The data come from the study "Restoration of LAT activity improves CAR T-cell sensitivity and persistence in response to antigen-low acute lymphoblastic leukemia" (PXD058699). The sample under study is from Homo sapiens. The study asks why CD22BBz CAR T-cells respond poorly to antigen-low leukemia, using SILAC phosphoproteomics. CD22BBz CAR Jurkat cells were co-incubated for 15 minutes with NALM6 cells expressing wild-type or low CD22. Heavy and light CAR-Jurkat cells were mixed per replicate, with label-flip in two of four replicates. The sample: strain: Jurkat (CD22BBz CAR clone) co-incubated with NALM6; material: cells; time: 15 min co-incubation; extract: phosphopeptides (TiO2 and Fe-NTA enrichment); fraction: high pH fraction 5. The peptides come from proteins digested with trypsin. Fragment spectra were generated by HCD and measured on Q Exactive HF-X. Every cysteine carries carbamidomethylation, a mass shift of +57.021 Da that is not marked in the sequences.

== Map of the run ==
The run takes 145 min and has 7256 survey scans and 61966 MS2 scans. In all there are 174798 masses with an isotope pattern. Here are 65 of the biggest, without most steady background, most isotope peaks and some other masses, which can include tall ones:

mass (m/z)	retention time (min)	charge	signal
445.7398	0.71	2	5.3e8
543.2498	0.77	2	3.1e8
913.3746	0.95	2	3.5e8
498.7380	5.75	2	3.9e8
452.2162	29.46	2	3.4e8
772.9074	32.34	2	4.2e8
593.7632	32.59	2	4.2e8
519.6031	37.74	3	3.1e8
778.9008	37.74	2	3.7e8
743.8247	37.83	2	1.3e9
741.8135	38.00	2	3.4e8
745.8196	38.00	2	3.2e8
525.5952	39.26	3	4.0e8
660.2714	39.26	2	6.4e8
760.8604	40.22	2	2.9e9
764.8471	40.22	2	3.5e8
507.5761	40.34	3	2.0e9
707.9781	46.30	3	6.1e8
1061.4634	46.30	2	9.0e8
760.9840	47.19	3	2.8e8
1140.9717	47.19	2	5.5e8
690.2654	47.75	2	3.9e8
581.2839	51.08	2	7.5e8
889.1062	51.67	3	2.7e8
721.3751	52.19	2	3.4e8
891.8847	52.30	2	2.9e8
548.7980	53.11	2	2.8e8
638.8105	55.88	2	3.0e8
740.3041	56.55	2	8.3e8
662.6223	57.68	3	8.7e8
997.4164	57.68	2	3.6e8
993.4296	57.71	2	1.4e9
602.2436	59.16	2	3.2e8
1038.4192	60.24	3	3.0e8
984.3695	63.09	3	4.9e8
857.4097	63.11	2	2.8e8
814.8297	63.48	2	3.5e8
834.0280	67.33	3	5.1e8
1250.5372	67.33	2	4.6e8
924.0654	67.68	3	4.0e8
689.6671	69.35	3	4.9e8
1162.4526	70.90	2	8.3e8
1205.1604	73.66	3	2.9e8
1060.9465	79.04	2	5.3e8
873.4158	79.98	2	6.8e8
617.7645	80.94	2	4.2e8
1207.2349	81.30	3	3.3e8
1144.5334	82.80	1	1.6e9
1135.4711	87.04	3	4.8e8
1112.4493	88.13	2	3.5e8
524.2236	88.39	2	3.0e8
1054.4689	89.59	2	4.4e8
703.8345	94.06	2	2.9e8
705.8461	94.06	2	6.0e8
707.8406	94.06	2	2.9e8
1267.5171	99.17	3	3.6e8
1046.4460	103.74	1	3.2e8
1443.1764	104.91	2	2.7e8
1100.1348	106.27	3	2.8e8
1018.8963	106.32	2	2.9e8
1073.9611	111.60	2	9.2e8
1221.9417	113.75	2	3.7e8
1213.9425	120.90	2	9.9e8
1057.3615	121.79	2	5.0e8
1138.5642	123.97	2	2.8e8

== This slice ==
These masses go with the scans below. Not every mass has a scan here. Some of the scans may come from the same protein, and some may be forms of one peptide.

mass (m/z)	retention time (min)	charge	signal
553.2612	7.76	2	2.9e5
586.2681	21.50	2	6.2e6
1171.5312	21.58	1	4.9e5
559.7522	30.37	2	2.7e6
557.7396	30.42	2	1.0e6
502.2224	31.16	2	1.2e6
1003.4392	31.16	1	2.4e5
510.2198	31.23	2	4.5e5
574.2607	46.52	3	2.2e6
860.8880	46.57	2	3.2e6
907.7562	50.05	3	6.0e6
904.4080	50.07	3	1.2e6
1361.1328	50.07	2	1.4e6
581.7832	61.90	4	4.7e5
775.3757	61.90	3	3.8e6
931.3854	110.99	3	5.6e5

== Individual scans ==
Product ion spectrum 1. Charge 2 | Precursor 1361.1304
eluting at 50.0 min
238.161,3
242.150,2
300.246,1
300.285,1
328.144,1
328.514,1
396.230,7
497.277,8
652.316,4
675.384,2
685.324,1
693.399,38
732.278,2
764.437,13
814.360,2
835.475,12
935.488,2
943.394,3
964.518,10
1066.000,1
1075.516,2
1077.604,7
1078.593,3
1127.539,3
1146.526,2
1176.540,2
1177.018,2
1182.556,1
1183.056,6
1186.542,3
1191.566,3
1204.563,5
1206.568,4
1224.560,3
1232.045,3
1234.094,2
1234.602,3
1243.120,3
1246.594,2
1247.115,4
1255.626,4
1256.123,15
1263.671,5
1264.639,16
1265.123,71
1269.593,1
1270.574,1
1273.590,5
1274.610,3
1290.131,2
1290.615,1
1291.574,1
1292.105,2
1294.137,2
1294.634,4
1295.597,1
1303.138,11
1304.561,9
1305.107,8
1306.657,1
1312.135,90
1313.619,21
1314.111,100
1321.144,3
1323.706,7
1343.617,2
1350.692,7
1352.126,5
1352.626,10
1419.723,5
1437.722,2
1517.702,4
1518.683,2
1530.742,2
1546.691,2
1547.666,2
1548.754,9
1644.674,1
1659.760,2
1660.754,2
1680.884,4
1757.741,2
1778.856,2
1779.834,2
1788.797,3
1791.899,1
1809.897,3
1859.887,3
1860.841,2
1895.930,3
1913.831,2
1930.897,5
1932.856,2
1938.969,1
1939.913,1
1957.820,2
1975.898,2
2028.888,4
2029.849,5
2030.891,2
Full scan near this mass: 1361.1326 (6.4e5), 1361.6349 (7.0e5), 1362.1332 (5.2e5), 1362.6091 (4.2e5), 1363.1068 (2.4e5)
Annotation: 238.161: y2 | 396.230: y4 | 497.277: y5 | 693.399: y7 | 764.437: y8 | 835.475: y9 | 964.518: y10 | 1077.604: y11 | 1263.671: y13 | 1350.692: y14 | 1517.702: y15 | 1778.856: y17 | 1176.540: y22²⁺ | 242.150: b2 | 685.324: b6 | 814.360: b7 | 943.394: b8 | 1075.516: b9 | 1204.563: b10 | 1644.674: b14 | 1757.741: b15 | 1957.820: b17 | 2028.888: b18 | 675.384: y7-H2O | 1419.723: y15-H3PO4 | 1548.754: y16-H3PO4 | 1680.884: y17-H3PO4 | 1938.969: y19-H3PO4 | 1127.539: y22-H3PO4²⁺ | 1191.566: y23-H3PO4²⁺ | 1232.045: y23-NH3²⁺ | 1295.597: y24-H2O²⁺ | 1186.542: b10-H2O | 1273.590: b11-H3PO4 | 1546.691: b14-H3PO4 | 1659.760: b15-H3PO4 | 1788.797: b16-H3PO4 | 1930.897: b18-H3PO4 | 1312.135: precursor-H3PO4²⁺ | 1352.126: precursor-H2O²⁺ | 1352.626: precursor-NH3²⁺ | 1660.754: b15-H3PO4+i
Likeliest peptide: IQQGEEEEK[Label:2H(4)]ES[Phospho]SGEIEAAPVTGTGR[Label:13C(6)]
Probability correct: 95%

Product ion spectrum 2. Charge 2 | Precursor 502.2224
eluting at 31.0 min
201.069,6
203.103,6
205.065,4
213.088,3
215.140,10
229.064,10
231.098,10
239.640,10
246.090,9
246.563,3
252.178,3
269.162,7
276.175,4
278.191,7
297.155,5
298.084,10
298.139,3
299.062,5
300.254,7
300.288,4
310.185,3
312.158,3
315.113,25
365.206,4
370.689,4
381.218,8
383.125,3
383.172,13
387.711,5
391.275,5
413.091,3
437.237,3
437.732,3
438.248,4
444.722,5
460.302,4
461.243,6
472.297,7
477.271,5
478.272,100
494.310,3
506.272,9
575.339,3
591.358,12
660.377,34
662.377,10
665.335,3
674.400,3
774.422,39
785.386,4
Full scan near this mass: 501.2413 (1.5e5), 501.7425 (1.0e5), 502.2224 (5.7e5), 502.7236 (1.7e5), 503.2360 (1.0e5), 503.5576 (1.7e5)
Annotation: 310.185: y2 | 381.218: y3 | 478.272: y4 | 239.640: y4²⁺ | 591.358: y5 | 246.090: b2 | 413.091: b3 | 461.243: y4-NH3 | 660.377: y6-H3PO4 | 774.422: y7-H3PO4 | 387.711: y7-H3PO4²⁺ | 229.064: b2-NH3 | 315.113: b3-H3PO4 | 298.139: internal PAE
Likeliest peptide: MNS[Phospho]LPAER[Label:13C(6)]
Probability correct: 99%

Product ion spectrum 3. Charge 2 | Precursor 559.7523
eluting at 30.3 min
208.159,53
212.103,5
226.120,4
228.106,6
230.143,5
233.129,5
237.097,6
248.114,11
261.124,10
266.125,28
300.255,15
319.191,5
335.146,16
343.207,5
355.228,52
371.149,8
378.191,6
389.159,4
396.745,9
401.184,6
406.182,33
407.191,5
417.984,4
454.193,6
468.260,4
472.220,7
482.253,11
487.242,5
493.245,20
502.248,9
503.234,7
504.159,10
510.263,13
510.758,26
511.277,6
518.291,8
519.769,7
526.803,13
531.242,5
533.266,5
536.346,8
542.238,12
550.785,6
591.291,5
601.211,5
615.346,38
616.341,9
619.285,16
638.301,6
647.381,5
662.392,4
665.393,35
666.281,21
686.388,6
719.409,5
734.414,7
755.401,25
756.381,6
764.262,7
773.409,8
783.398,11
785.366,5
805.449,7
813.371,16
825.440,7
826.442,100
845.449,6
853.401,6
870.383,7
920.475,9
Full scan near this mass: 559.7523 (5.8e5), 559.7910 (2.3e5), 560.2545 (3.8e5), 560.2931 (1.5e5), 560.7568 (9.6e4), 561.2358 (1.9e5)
Annotation: 208.159: y2 | 355.228: y3 | 518.291: y4 | 615.346: y5 | 686.388: y6 | 531.242: y9²⁺ | 266.125: b3 | 504.159: b5 | 601.211: b6 | 755.401: y7-H3PO4 | 826.442: y8-H3PO4 | 454.193: y8-NH3²⁺ | 482.253: y9-H3PO4²⁺ | 248.114: b3-H2O | 335.146: b4-H3PO4 | 406.182: b5-H3PO4 | 503.234: b6-H3PO4 | 813.371: b8-H3PO4 | 407.191: b8-H3PO4²⁺ | 870.383: b9-H3PO4 | 510.758: precursor-H3PO4²⁺ | 233.129: internal PY-CO | 261.124: internal PY
Likeliest peptide: GHAS[Phospho]APYFGK[Label:2H(4)]
Probability correct: 99%

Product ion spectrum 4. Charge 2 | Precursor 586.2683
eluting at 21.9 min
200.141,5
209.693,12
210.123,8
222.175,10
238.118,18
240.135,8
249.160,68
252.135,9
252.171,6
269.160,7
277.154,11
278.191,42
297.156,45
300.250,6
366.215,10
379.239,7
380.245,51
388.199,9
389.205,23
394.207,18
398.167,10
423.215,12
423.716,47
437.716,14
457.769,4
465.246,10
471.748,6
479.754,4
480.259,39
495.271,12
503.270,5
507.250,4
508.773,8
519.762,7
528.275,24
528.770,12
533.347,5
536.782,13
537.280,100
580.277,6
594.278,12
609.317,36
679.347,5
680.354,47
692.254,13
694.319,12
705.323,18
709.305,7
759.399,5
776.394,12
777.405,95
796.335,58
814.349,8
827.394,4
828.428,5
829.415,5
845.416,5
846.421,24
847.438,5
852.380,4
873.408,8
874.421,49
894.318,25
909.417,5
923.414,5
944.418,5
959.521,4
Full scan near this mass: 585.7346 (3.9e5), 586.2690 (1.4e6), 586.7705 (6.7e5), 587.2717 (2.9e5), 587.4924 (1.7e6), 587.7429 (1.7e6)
Annotation: 222.175: y2 | 380.245: y4 | 495.271: y5 | 609.317: y6 | 680.354: y7 | 777.405: y8 | 389.205: y8²⁺ | 759.399: y8-H2O | 846.421: y9-H3PO4 | 423.716: y9-H3PO4²⁺ | 959.521: y10-H3PO4 | 480.259: y10-H3PO4²⁺ | 508.773: y11-H3PO4²⁺ | 210.123: b3-H2O | 297.156: b4-H3PO4 | 394.207: b5-H3PO4 | 465.246: b6-H3PO4 | 694.319: b8-H3PO4 | 852.380: b10-H3PO4 | 923.414: b11-H3PO4 | 200.141: a3 | 537.280: precursor-H3PO4²⁺ | 398.167: internal PAND
Likeliest peptide: GGLS[Phospho]PANDTGAK[Label:2H(4)]
Probability correct: 99%

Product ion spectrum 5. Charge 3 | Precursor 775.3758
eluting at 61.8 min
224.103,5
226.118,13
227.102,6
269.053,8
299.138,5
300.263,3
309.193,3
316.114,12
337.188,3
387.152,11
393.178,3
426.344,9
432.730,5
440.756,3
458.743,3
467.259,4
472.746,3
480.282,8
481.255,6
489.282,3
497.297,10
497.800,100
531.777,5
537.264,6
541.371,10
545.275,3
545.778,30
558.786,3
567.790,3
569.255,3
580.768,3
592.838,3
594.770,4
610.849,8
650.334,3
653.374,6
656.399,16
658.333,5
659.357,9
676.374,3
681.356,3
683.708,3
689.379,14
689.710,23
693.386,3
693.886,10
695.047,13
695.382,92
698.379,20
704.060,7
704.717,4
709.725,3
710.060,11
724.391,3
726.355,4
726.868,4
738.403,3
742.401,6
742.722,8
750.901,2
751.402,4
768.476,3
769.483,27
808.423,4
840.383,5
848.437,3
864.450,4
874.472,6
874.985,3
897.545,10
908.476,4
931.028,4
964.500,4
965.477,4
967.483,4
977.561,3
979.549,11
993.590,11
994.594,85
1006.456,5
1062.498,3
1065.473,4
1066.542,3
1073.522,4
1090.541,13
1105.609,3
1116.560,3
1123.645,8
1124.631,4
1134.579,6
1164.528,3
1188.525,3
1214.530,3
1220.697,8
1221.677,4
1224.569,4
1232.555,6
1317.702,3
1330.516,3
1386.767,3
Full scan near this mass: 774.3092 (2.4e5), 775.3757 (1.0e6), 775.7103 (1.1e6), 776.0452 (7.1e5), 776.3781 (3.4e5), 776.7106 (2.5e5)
Annotation: 426.344: y3 | 541.371: y4 | 656.399: y5 | 769.483: y6 | 897.545: y7 | 994.594: y8 | 497.800: y8²⁺ | 1123.645: y9 | 1220.697: y10 | 610.849: y10²⁺ | 269.053: b2 | 840.383: b7 | 440.756: y7-NH3²⁺ | 977.561: y8-NH3 | 1386.767: y12-H3PO4 | 693.886: y12-H3PO4²⁺ | 750.901: y13-H3PO4²⁺ | 808.423: y14-H3PO4²⁺ | 931.028: y16-H3PO4²⁺ | 979.549: y17-H3PO4²⁺ | 742.401: b7-H3PO4 | 1006.456: b9-H3PO4 | 1232.555: b11-H3PO4 | 742.722: precursor-H3PO4³⁺ | 226.118: internal PQ | 227.102: internal PE | 569.255: internal PQLDD | 751.402: y13-H3PO4²⁺+i
Likeliest peptide: TS[Phospho]PLK[Label:2H(4)]DNPS[Phospho]PEPQLDDIK[Label:2H(4)]R[Label:13C(6)]
Probability correct: 90%
Could also be: T[Phospho]SPLK[Label:2H(4)]DNPS[Phospho]PEPQLDDIK[Label:2H(4)]R[Label:13C(6)] (10%)

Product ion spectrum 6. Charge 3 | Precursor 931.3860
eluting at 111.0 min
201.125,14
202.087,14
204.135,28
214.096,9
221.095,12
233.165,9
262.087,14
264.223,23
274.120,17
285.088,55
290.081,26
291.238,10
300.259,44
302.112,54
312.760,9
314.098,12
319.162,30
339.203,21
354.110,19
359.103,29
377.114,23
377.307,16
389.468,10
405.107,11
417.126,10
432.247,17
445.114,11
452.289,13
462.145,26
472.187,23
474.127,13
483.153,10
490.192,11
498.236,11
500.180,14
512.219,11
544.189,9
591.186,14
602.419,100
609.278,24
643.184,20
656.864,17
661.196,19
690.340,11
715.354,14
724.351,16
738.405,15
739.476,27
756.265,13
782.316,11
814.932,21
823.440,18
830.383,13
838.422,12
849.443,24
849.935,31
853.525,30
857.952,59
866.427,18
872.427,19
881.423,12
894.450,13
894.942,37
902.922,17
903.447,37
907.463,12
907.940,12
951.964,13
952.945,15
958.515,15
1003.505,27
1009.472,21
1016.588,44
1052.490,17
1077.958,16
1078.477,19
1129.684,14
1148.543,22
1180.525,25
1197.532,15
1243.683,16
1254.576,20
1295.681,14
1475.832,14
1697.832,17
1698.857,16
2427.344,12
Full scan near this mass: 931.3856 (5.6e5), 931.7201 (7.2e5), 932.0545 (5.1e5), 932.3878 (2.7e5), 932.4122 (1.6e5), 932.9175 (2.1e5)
Annotation: 264.223: y2 | 377.307: y3 | 602.419: y5 | 739.476: y6 | 853.525: y7 | 1016.588: y8 | 1129.684: y9 | 302.112: b2 | 462.145: b3 | 591.186: b4 | 656.864: y11-H3PO4²⁺ | 738.405: y12-H3PO4²⁺ | 872.427: y14-H3PO4²⁺ | 1052.490: y17-H3PO4²⁺ | 274.120: a2 | 339.203: internal PQL | 359.103: internal CES-H2O | 377.114: internal CES | 405.107: internal DCE | 445.114: internal YS[Phospho]N | 452.289: internal PQLI
Likeliest peptide: WDCESICS[Phospho]TYS[Phospho]NLYNHPQLIK[Label:2H(4)]
Probability correct: 65%
Could also be: WDCESICST[Phospho]YS[Phospho]NLYNHPQLIK[Label:2H(4)] (30%)

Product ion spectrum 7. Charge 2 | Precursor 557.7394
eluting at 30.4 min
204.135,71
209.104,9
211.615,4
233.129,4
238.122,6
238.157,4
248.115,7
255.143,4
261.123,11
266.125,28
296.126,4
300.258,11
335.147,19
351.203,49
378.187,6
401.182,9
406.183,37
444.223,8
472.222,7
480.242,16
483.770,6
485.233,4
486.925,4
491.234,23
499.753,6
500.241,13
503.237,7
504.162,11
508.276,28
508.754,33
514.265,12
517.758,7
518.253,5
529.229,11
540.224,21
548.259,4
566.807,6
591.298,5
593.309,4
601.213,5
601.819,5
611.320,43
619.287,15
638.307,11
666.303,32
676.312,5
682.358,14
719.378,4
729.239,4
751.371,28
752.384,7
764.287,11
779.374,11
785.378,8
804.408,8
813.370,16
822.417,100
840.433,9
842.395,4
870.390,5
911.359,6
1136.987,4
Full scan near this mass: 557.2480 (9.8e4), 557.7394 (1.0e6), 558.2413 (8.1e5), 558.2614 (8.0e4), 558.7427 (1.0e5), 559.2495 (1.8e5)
Relative to scan 3, the neutral mass is about 4.03 Da lighter. Recurring here: scan 3's b3, b5 and b6. Shifted by that mass: scan 3's y2 to 204.135, y3 to 351.203, y4 to 514.265, y5 to 611.320, y6 to 682.358.
Annotation: 204.135: y2 | 351.203: y3 | 514.265: y4 | 611.320: y5 | 682.358: y6 | 529.229: y9²⁺ | 266.125: b3 | 504.162: b5 | 601.213: b6 | 751.371: y7-H3PO4 | 822.417: y8-H3PO4 | 480.242: y9-H3PO4²⁺ | 248.115: b3-H2O | 335.147: b4-H3PO4 | 406.183: b5-H3PO4 | 503.237: b6-H3PO4 | 666.303: b7-H3PO4 | 813.370: b8-H3PO4 | 870.390: b9-H3PO4 | 508.754: precursor-H3PO4²⁺ | 209.104: internal HA | 233.129: internal PY-CO | 261.123: internal PY
Likeliest peptide: GHAS[Phospho]APYFGK
Probability correct: 99%

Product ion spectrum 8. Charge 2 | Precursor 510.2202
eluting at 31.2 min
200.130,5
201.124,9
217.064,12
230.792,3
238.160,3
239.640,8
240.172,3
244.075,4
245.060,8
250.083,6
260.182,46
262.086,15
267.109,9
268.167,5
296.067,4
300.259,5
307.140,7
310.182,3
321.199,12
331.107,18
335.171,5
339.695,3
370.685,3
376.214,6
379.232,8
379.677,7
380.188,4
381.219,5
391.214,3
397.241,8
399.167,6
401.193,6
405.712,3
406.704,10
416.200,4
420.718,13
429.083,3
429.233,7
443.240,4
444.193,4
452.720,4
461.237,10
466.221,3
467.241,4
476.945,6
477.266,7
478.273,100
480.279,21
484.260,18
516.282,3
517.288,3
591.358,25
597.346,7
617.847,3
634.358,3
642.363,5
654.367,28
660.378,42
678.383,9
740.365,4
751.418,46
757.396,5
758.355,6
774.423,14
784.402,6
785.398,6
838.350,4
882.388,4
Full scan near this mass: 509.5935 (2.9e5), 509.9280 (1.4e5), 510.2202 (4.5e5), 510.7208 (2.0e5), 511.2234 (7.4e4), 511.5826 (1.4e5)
Against scan 2, the neutral mass is about 16.00 Da heavier. Shared peaks include scan 2's y2, y3, y4, y4²⁺ and y5. Shifted by that mass: scan 2's b2 to 262.086, b3 to 429.083.
Annotation: 310.182: y2 | 381.219: y3 | 478.273: y4 | 239.640: y4²⁺ | 591.358: y5 | 758.355: y6 | 379.677: y6²⁺ | 262.086: b2 | 429.083: b3 | 660.378: y6-H3PO4 | 774.423: y7-H3PO4 | 244.075: b2-H2O | 245.060: b2-NH3 | 331.107: b3-H3PO4 | 444.193: b4-H3PO4
Likeliest peptide: M[Oxidation]NS[Phospho]LPAER[Label:13C(6)]
Probability correct: 99%

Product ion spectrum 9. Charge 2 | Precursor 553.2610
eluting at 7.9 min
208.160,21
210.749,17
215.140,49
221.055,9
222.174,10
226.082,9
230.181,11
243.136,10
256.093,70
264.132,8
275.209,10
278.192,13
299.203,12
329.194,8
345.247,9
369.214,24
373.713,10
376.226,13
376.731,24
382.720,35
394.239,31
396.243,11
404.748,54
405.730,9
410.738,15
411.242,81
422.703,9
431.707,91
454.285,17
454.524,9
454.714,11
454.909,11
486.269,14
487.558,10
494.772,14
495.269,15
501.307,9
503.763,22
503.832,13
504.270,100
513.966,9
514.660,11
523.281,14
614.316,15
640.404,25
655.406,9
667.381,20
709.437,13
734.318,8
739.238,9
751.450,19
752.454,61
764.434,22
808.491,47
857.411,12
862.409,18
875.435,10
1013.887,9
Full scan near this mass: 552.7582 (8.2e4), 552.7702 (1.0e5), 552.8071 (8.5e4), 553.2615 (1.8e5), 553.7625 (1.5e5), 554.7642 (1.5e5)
Annotation: 208.160: y2 | 394.239: y3 | 523.281: y4 | 655.406: y5 | 752.454: y6 | 376.731: y6²⁺ | 376.226: y3-H2O | 411.242: y7-H3PO4²⁺ | 256.093: b3-H3PO4 | 243.136: b5-H3PO4²⁺ | 857.411: b8-H3PO4 | 504.270: precursor-H3PO4²⁺
Likeliest peptide: GES[Phospho]PK[Label:2H(4)]EWGK[Label:2H(4)]
Probability correct: 99%

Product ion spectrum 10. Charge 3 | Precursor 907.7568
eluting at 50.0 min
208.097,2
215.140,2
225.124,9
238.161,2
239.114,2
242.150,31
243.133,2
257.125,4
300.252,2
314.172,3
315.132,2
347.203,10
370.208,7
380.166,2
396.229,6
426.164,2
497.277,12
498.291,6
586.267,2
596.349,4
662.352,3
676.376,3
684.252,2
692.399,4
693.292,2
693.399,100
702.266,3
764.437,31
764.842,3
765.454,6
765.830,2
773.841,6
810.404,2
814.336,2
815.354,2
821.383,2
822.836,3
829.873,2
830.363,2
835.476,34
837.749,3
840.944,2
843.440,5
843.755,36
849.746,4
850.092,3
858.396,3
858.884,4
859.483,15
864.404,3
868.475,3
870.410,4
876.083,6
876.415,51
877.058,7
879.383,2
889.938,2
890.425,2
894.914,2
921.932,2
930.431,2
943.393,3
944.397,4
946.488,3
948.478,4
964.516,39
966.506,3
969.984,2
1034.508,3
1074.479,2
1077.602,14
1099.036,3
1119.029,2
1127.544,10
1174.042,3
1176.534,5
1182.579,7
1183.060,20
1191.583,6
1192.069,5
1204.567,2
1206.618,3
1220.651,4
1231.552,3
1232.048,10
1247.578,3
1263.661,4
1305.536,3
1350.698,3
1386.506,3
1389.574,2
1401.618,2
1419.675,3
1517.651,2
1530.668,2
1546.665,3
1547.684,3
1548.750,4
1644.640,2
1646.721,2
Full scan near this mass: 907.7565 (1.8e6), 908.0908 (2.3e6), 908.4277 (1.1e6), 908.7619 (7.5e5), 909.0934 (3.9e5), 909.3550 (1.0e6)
The same neutral mass as scan 1, at another charge and at about the same time. Shared peaks include that scan's y7, y8, y9, y10, y11, y13, y14 and y22²⁺.
Annotation: 238.161: y2 | 396.229: y4 | 497.277: y5 | 596.349: y6 | 693.399: y7 | 347.203: y7²⁺ | 764.437: y8 | 835.476: y9 | 964.516: y10 | 1077.602: y11 | 1263.661: y13 | 1350.698: y14 | 1646.721: y16 | 889.938: y17²⁺ | 1176.534: y22²⁺ | 242.150: b2 | 370.208: b3 | 943.393: b8 | 1204.567: b10 | 1644.640: b14 | 822.836: b14²⁺ | 879.383: b15²⁺ | 676.376: y7-NH3 | 1548.750: y16-H3PO4 | 815.354: y16-NH3²⁺ | 840.944: y17-H3PO4²⁺ | 969.984: y19-H3PO4²⁺ | 1034.508: y20-H3PO4²⁺ | 1074.479: y20-H2O²⁺ | 1099.036: y21-H3PO4²⁺ | 1127.544: y22-H3PO4²⁺ | 1191.583: y23-H3PO4²⁺ | 1231.552: y23-H2O²⁺ | 1232.048: y23-NH3²⁺ | 225.124: b2-NH3 | 1546.665: b14-H3PO4 | 773.841: b14-H3PO4²⁺ | 894.914: b16-H3PO4²⁺ | 930.431: b17-H3PO4²⁺ | 215.140: internal EI-CO | 243.133: internal EI | 257.125: internal QQ | 314.172: internal IEA | 315.132: internal QGE
Likeliest peptide: IQQGEEEEK[Label:2H(4)]ES[Phospho]SGEIEAAPVTGTGR[Label:13C(6)]
Probability correct: 85%
Could also be: IQQGEEEEK[Label:2H(4)]ESS[Phospho]GEIEAAPVTGTGR[Label:13C(6)] (15%)

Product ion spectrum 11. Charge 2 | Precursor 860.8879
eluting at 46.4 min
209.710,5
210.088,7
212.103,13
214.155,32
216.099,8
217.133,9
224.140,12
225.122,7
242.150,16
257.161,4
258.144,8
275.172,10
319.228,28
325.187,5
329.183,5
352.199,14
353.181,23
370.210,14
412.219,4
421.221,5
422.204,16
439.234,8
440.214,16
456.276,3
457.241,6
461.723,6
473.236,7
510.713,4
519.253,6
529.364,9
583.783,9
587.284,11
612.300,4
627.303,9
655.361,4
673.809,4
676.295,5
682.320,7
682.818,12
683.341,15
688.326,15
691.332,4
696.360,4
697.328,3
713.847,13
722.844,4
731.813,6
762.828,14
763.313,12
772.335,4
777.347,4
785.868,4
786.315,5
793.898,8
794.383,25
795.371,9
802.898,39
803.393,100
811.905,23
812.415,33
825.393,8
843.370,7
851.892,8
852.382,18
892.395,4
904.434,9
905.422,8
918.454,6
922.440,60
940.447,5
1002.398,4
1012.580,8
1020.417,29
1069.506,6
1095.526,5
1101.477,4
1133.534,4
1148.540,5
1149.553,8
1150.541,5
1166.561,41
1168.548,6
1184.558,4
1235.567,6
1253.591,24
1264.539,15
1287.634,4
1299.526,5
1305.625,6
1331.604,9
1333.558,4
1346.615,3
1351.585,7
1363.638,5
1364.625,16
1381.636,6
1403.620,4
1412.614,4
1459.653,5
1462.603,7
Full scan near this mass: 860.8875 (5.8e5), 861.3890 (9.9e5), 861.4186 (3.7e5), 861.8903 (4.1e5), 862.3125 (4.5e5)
Annotation: 275.172: y2 | 1020.417: y8 | 510.713: y8²⁺ | 1264.539: y10 | 676.295: y11²⁺ | 242.150: b2 | 370.210: b3 | 457.241: b4 | 257.161: y2-H2O | 258.144: y2-NH3 | 473.236: y4-H3PO4 | 587.284: y5-H3PO4 | 688.326: y6-H3PO4 | 825.393: y7-H3PO4 | 922.440: y8-H3PO4 | 1002.398: y8-H2O | 461.723: y8-H3PO4²⁺ | 1069.506: y9-H3PO4 | 1166.561: y10-H3PO4 | 583.783: y10-H3PO4²⁺ | 1253.591: y11-H3PO4 | 1333.558: y11-H2O | 627.303: y11-H3PO4²⁺ | 1462.603: y12-NH3 | 691.332: y12-H3PO4²⁺ | 224.140: b2-H2O | 225.122: b2-NH3 | 352.199: b3-H2O | 353.181: b3-NH3 | 439.234: b4-H2O | 440.214: b4-NH3 | 918.454: b8-NH3 | 1133.534: b10-NH3 | 214.155: a2 | 811.905: precursor-H3PO4²⁺ | 851.892: precursor-H2O²⁺ | 852.382: precursor-NH3²⁺ | 216.099: internal QS | 329.183: internal IQS
Likeliest peptide: QIQSPFPHTNS[Phospho]EQK
Probability correct: 98%

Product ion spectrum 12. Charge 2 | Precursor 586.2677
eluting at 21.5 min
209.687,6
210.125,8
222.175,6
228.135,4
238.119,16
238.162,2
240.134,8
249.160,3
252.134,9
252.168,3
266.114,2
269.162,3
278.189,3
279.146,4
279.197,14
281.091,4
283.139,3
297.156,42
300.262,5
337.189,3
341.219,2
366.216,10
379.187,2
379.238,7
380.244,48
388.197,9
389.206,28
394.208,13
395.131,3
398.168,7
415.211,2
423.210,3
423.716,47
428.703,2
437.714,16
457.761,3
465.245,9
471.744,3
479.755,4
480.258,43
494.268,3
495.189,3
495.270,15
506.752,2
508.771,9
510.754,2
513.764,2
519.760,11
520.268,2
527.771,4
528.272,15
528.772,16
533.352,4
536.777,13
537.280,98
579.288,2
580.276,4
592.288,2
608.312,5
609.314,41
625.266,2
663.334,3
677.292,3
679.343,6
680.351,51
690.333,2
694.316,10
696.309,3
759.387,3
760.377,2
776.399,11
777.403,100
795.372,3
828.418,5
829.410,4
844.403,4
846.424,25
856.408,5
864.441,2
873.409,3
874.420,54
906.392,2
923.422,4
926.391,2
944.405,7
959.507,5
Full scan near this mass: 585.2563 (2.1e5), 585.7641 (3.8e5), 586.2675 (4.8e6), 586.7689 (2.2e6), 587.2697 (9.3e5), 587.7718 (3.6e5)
The same precursor as scan 4 and at about the same time. Shared peaks include that scan's y2, y4, y5, y6, y7, y8 and y8²⁺.
Annotation: 222.175: y2 | 279.197: y3 | 380.244: y4 | 495.270: y5 | 609.314: y6 | 680.351: y7 | 777.403: y8 | 389.206: y8²⁺ | 944.405: y9 | 228.135: b3 | 395.131: b4 | 592.288: y6-NH3 | 759.387: y8-H2O | 760.377: y8-NH3 | 846.424: y9-H3PO4 | 926.391: y9-H2O | 423.716: y9-H3PO4²⁺ | 959.507: y10-H3PO4 | 480.258: y10-H3PO4²⁺ | 508.771: y11-H3PO4²⁺ | 210.125: b3-H2O | 297.156: b4-H3PO4 | 394.208: b5-H3PO4 | 465.245: b6-H3PO4 | 579.288: b7-H3PO4 | 694.316: b8-H3PO4 | 923.422: b11-H3PO4 | 537.280: precursor-H3PO4²⁺ | 281.091: internal LS[Phospho] | 283.139: internal PAN | 398.168: internal PAND
Likeliest peptide: GGLS[Phospho]PANDTGAK[Label:2H(4)]
Probability correct: 99%

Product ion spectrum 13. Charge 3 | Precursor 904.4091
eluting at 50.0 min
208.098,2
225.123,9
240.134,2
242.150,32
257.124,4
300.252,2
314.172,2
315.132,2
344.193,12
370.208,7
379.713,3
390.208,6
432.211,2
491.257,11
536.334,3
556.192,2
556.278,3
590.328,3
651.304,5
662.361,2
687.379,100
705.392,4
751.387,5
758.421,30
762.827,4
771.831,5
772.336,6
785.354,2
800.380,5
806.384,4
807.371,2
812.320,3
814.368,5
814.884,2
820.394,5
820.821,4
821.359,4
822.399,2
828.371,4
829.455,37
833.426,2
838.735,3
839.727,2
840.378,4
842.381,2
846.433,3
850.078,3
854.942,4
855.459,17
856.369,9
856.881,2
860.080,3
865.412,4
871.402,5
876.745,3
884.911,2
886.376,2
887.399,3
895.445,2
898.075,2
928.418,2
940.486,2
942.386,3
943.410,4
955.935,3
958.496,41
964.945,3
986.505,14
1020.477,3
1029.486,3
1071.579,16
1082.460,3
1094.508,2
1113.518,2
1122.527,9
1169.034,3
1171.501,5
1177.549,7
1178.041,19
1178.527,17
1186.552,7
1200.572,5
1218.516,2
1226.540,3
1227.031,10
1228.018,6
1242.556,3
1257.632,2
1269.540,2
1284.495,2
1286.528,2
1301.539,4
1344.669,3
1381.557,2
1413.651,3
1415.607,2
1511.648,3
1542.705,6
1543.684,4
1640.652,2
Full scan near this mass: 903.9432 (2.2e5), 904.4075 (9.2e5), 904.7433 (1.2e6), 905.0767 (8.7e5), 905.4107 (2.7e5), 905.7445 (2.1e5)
Against scan 1, the neutral mass is about 10.04 Da lighter. Shared peaks include scan 1's b2, b7 and b8. Shifted by that mass, divided by the ion's charge: scan 1's y22²⁺ to 1171.501.
Annotation: 390.208: y4 | 491.257: y5 | 590.328: y6 | 687.379: y7 | 344.193: y7²⁺ | 758.421: y8 | 379.713: y8²⁺ | 829.455: y9 | 958.496: y10 | 1071.579: y11 | 1257.632: y13 | 1344.669: y14 | 1511.648: y15 | 884.911: y17²⁺ | 1171.501: y22²⁺ | 242.150: b2 | 370.208: b3 | 556.278: b5 | 814.368: b7 | 943.410: b8 | 1640.652: b14 | 820.821: b14²⁺ | 940.486: y10-H2O | 964.945: y19-H3PO4²⁺ | 1029.486: y20-H3PO4²⁺ | 1122.527: y22-H3PO4²⁺ | 1186.552: y23-H3PO4²⁺ | 1226.540: y23-H2O²⁺ | 1227.031: y23-NH3²⁺ | 225.123: b2-NH3 | 1269.540: b11-H3PO4 | 771.831: b14-H3PO4²⁺ | 812.320: b14-NH3²⁺ | 828.371: b15-H3PO4²⁺ | 928.418: b17-H3PO4²⁺ | 240.134: internal AAP | 257.124: internal QQ | 314.172: internal IEA | 315.132: internal QGE | 772.336: b14-H3PO4²⁺+i
Likeliest peptide: IQQGEEEEKES[Phospho]SGEIEAAPVTGTGR
Probability correct: 80%
Could also be: IQQGEEEEKESS[Phospho]GEIEAAPVTGTGR (15%)

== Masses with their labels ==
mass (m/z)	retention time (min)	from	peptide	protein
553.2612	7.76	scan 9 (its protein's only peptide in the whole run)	GES[Phospho]PK[Label:2H(4)]EWGK[Label:2H(4)]	ZNF746 (rests on one peptide)
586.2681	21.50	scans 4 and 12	GGLS[Phospho]PANDTGAK[Label:2H(4)]	NMT1
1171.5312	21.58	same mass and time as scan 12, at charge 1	GGLS[Phospho]PANDTGAK[Label:2H(4)]	NMT1
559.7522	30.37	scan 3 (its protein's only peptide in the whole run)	GHAS[Phospho]APYFGK[Label:2H(4)]	NDUFAF2 (rests on one peptide)
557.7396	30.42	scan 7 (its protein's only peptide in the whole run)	GHAS[Phospho]APYFGK	NDUFAF2 (rests on one peptide)
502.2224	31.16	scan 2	MNS[Phospho]LPAER[Label:13C(6)]	NMT1
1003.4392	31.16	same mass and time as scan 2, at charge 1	MNS[Phospho]LPAER[Label:13C(6)]	NMT1
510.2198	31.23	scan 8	M[Oxidation]NS[Phospho]LPAER[Label:13C(6)]	NMT1
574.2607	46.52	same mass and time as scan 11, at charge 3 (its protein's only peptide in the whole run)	QIQSPFPHTNS[Phospho]EQK	SHISA2 (rests on one peptide)
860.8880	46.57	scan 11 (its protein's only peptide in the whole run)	QIQSPFPHTNS[Phospho]EQK	SHISA2 (rests on one peptide)
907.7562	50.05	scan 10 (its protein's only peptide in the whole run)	IQQGEEEEK[Label:2H(4)]ES[Phospho]SGEIEAAPVTGTGR[Label:13C(6)] (site uncertain)	HEATR6 (rests on one peptide)
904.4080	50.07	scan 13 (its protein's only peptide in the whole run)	IQQGEEEEKES[Phospho]SGEIEAAPVTGTGR (site uncertain)	HEATR6 (rests on one peptide)
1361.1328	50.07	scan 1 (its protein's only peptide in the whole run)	IQQGEEEEK[Label:2H(4)]ES[Phospho]SGEIEAAPVTGTGR[Label:13C(6)]	HEATR6 (rests on one peptide)
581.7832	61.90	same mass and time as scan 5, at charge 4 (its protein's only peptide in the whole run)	TS[Phospho]PLK[Label:2H(4)]DNPS[Phospho]PEPQLDDIK[Label:2H(4)]R[Label:13C(6)] (site uncertain)	EAF1 (rests on one peptide)
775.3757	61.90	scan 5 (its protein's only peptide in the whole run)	TS[Phospho]PLK[Label:2H(4)]DNPS[Phospho]PEPQLDDIK[Label:2H(4)]R[Label:13C(6)] (site uncertain)	EAF1 (rests on one peptide)
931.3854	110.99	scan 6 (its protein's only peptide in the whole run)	WDCESICS[Phospho]TYS[Phospho]NLYNHPQLIK[Label:2H(4)] (site uncertain)	LTV1 (rests on one peptide)

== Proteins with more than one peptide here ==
- Scans 2, 4, 8 and 12: 2 peptides of Glycylpeptide N-tetradecanoyltransferase 1 (NMT1, P30419). These scans cover residues 44-55 and 81-88 of its 496 residues.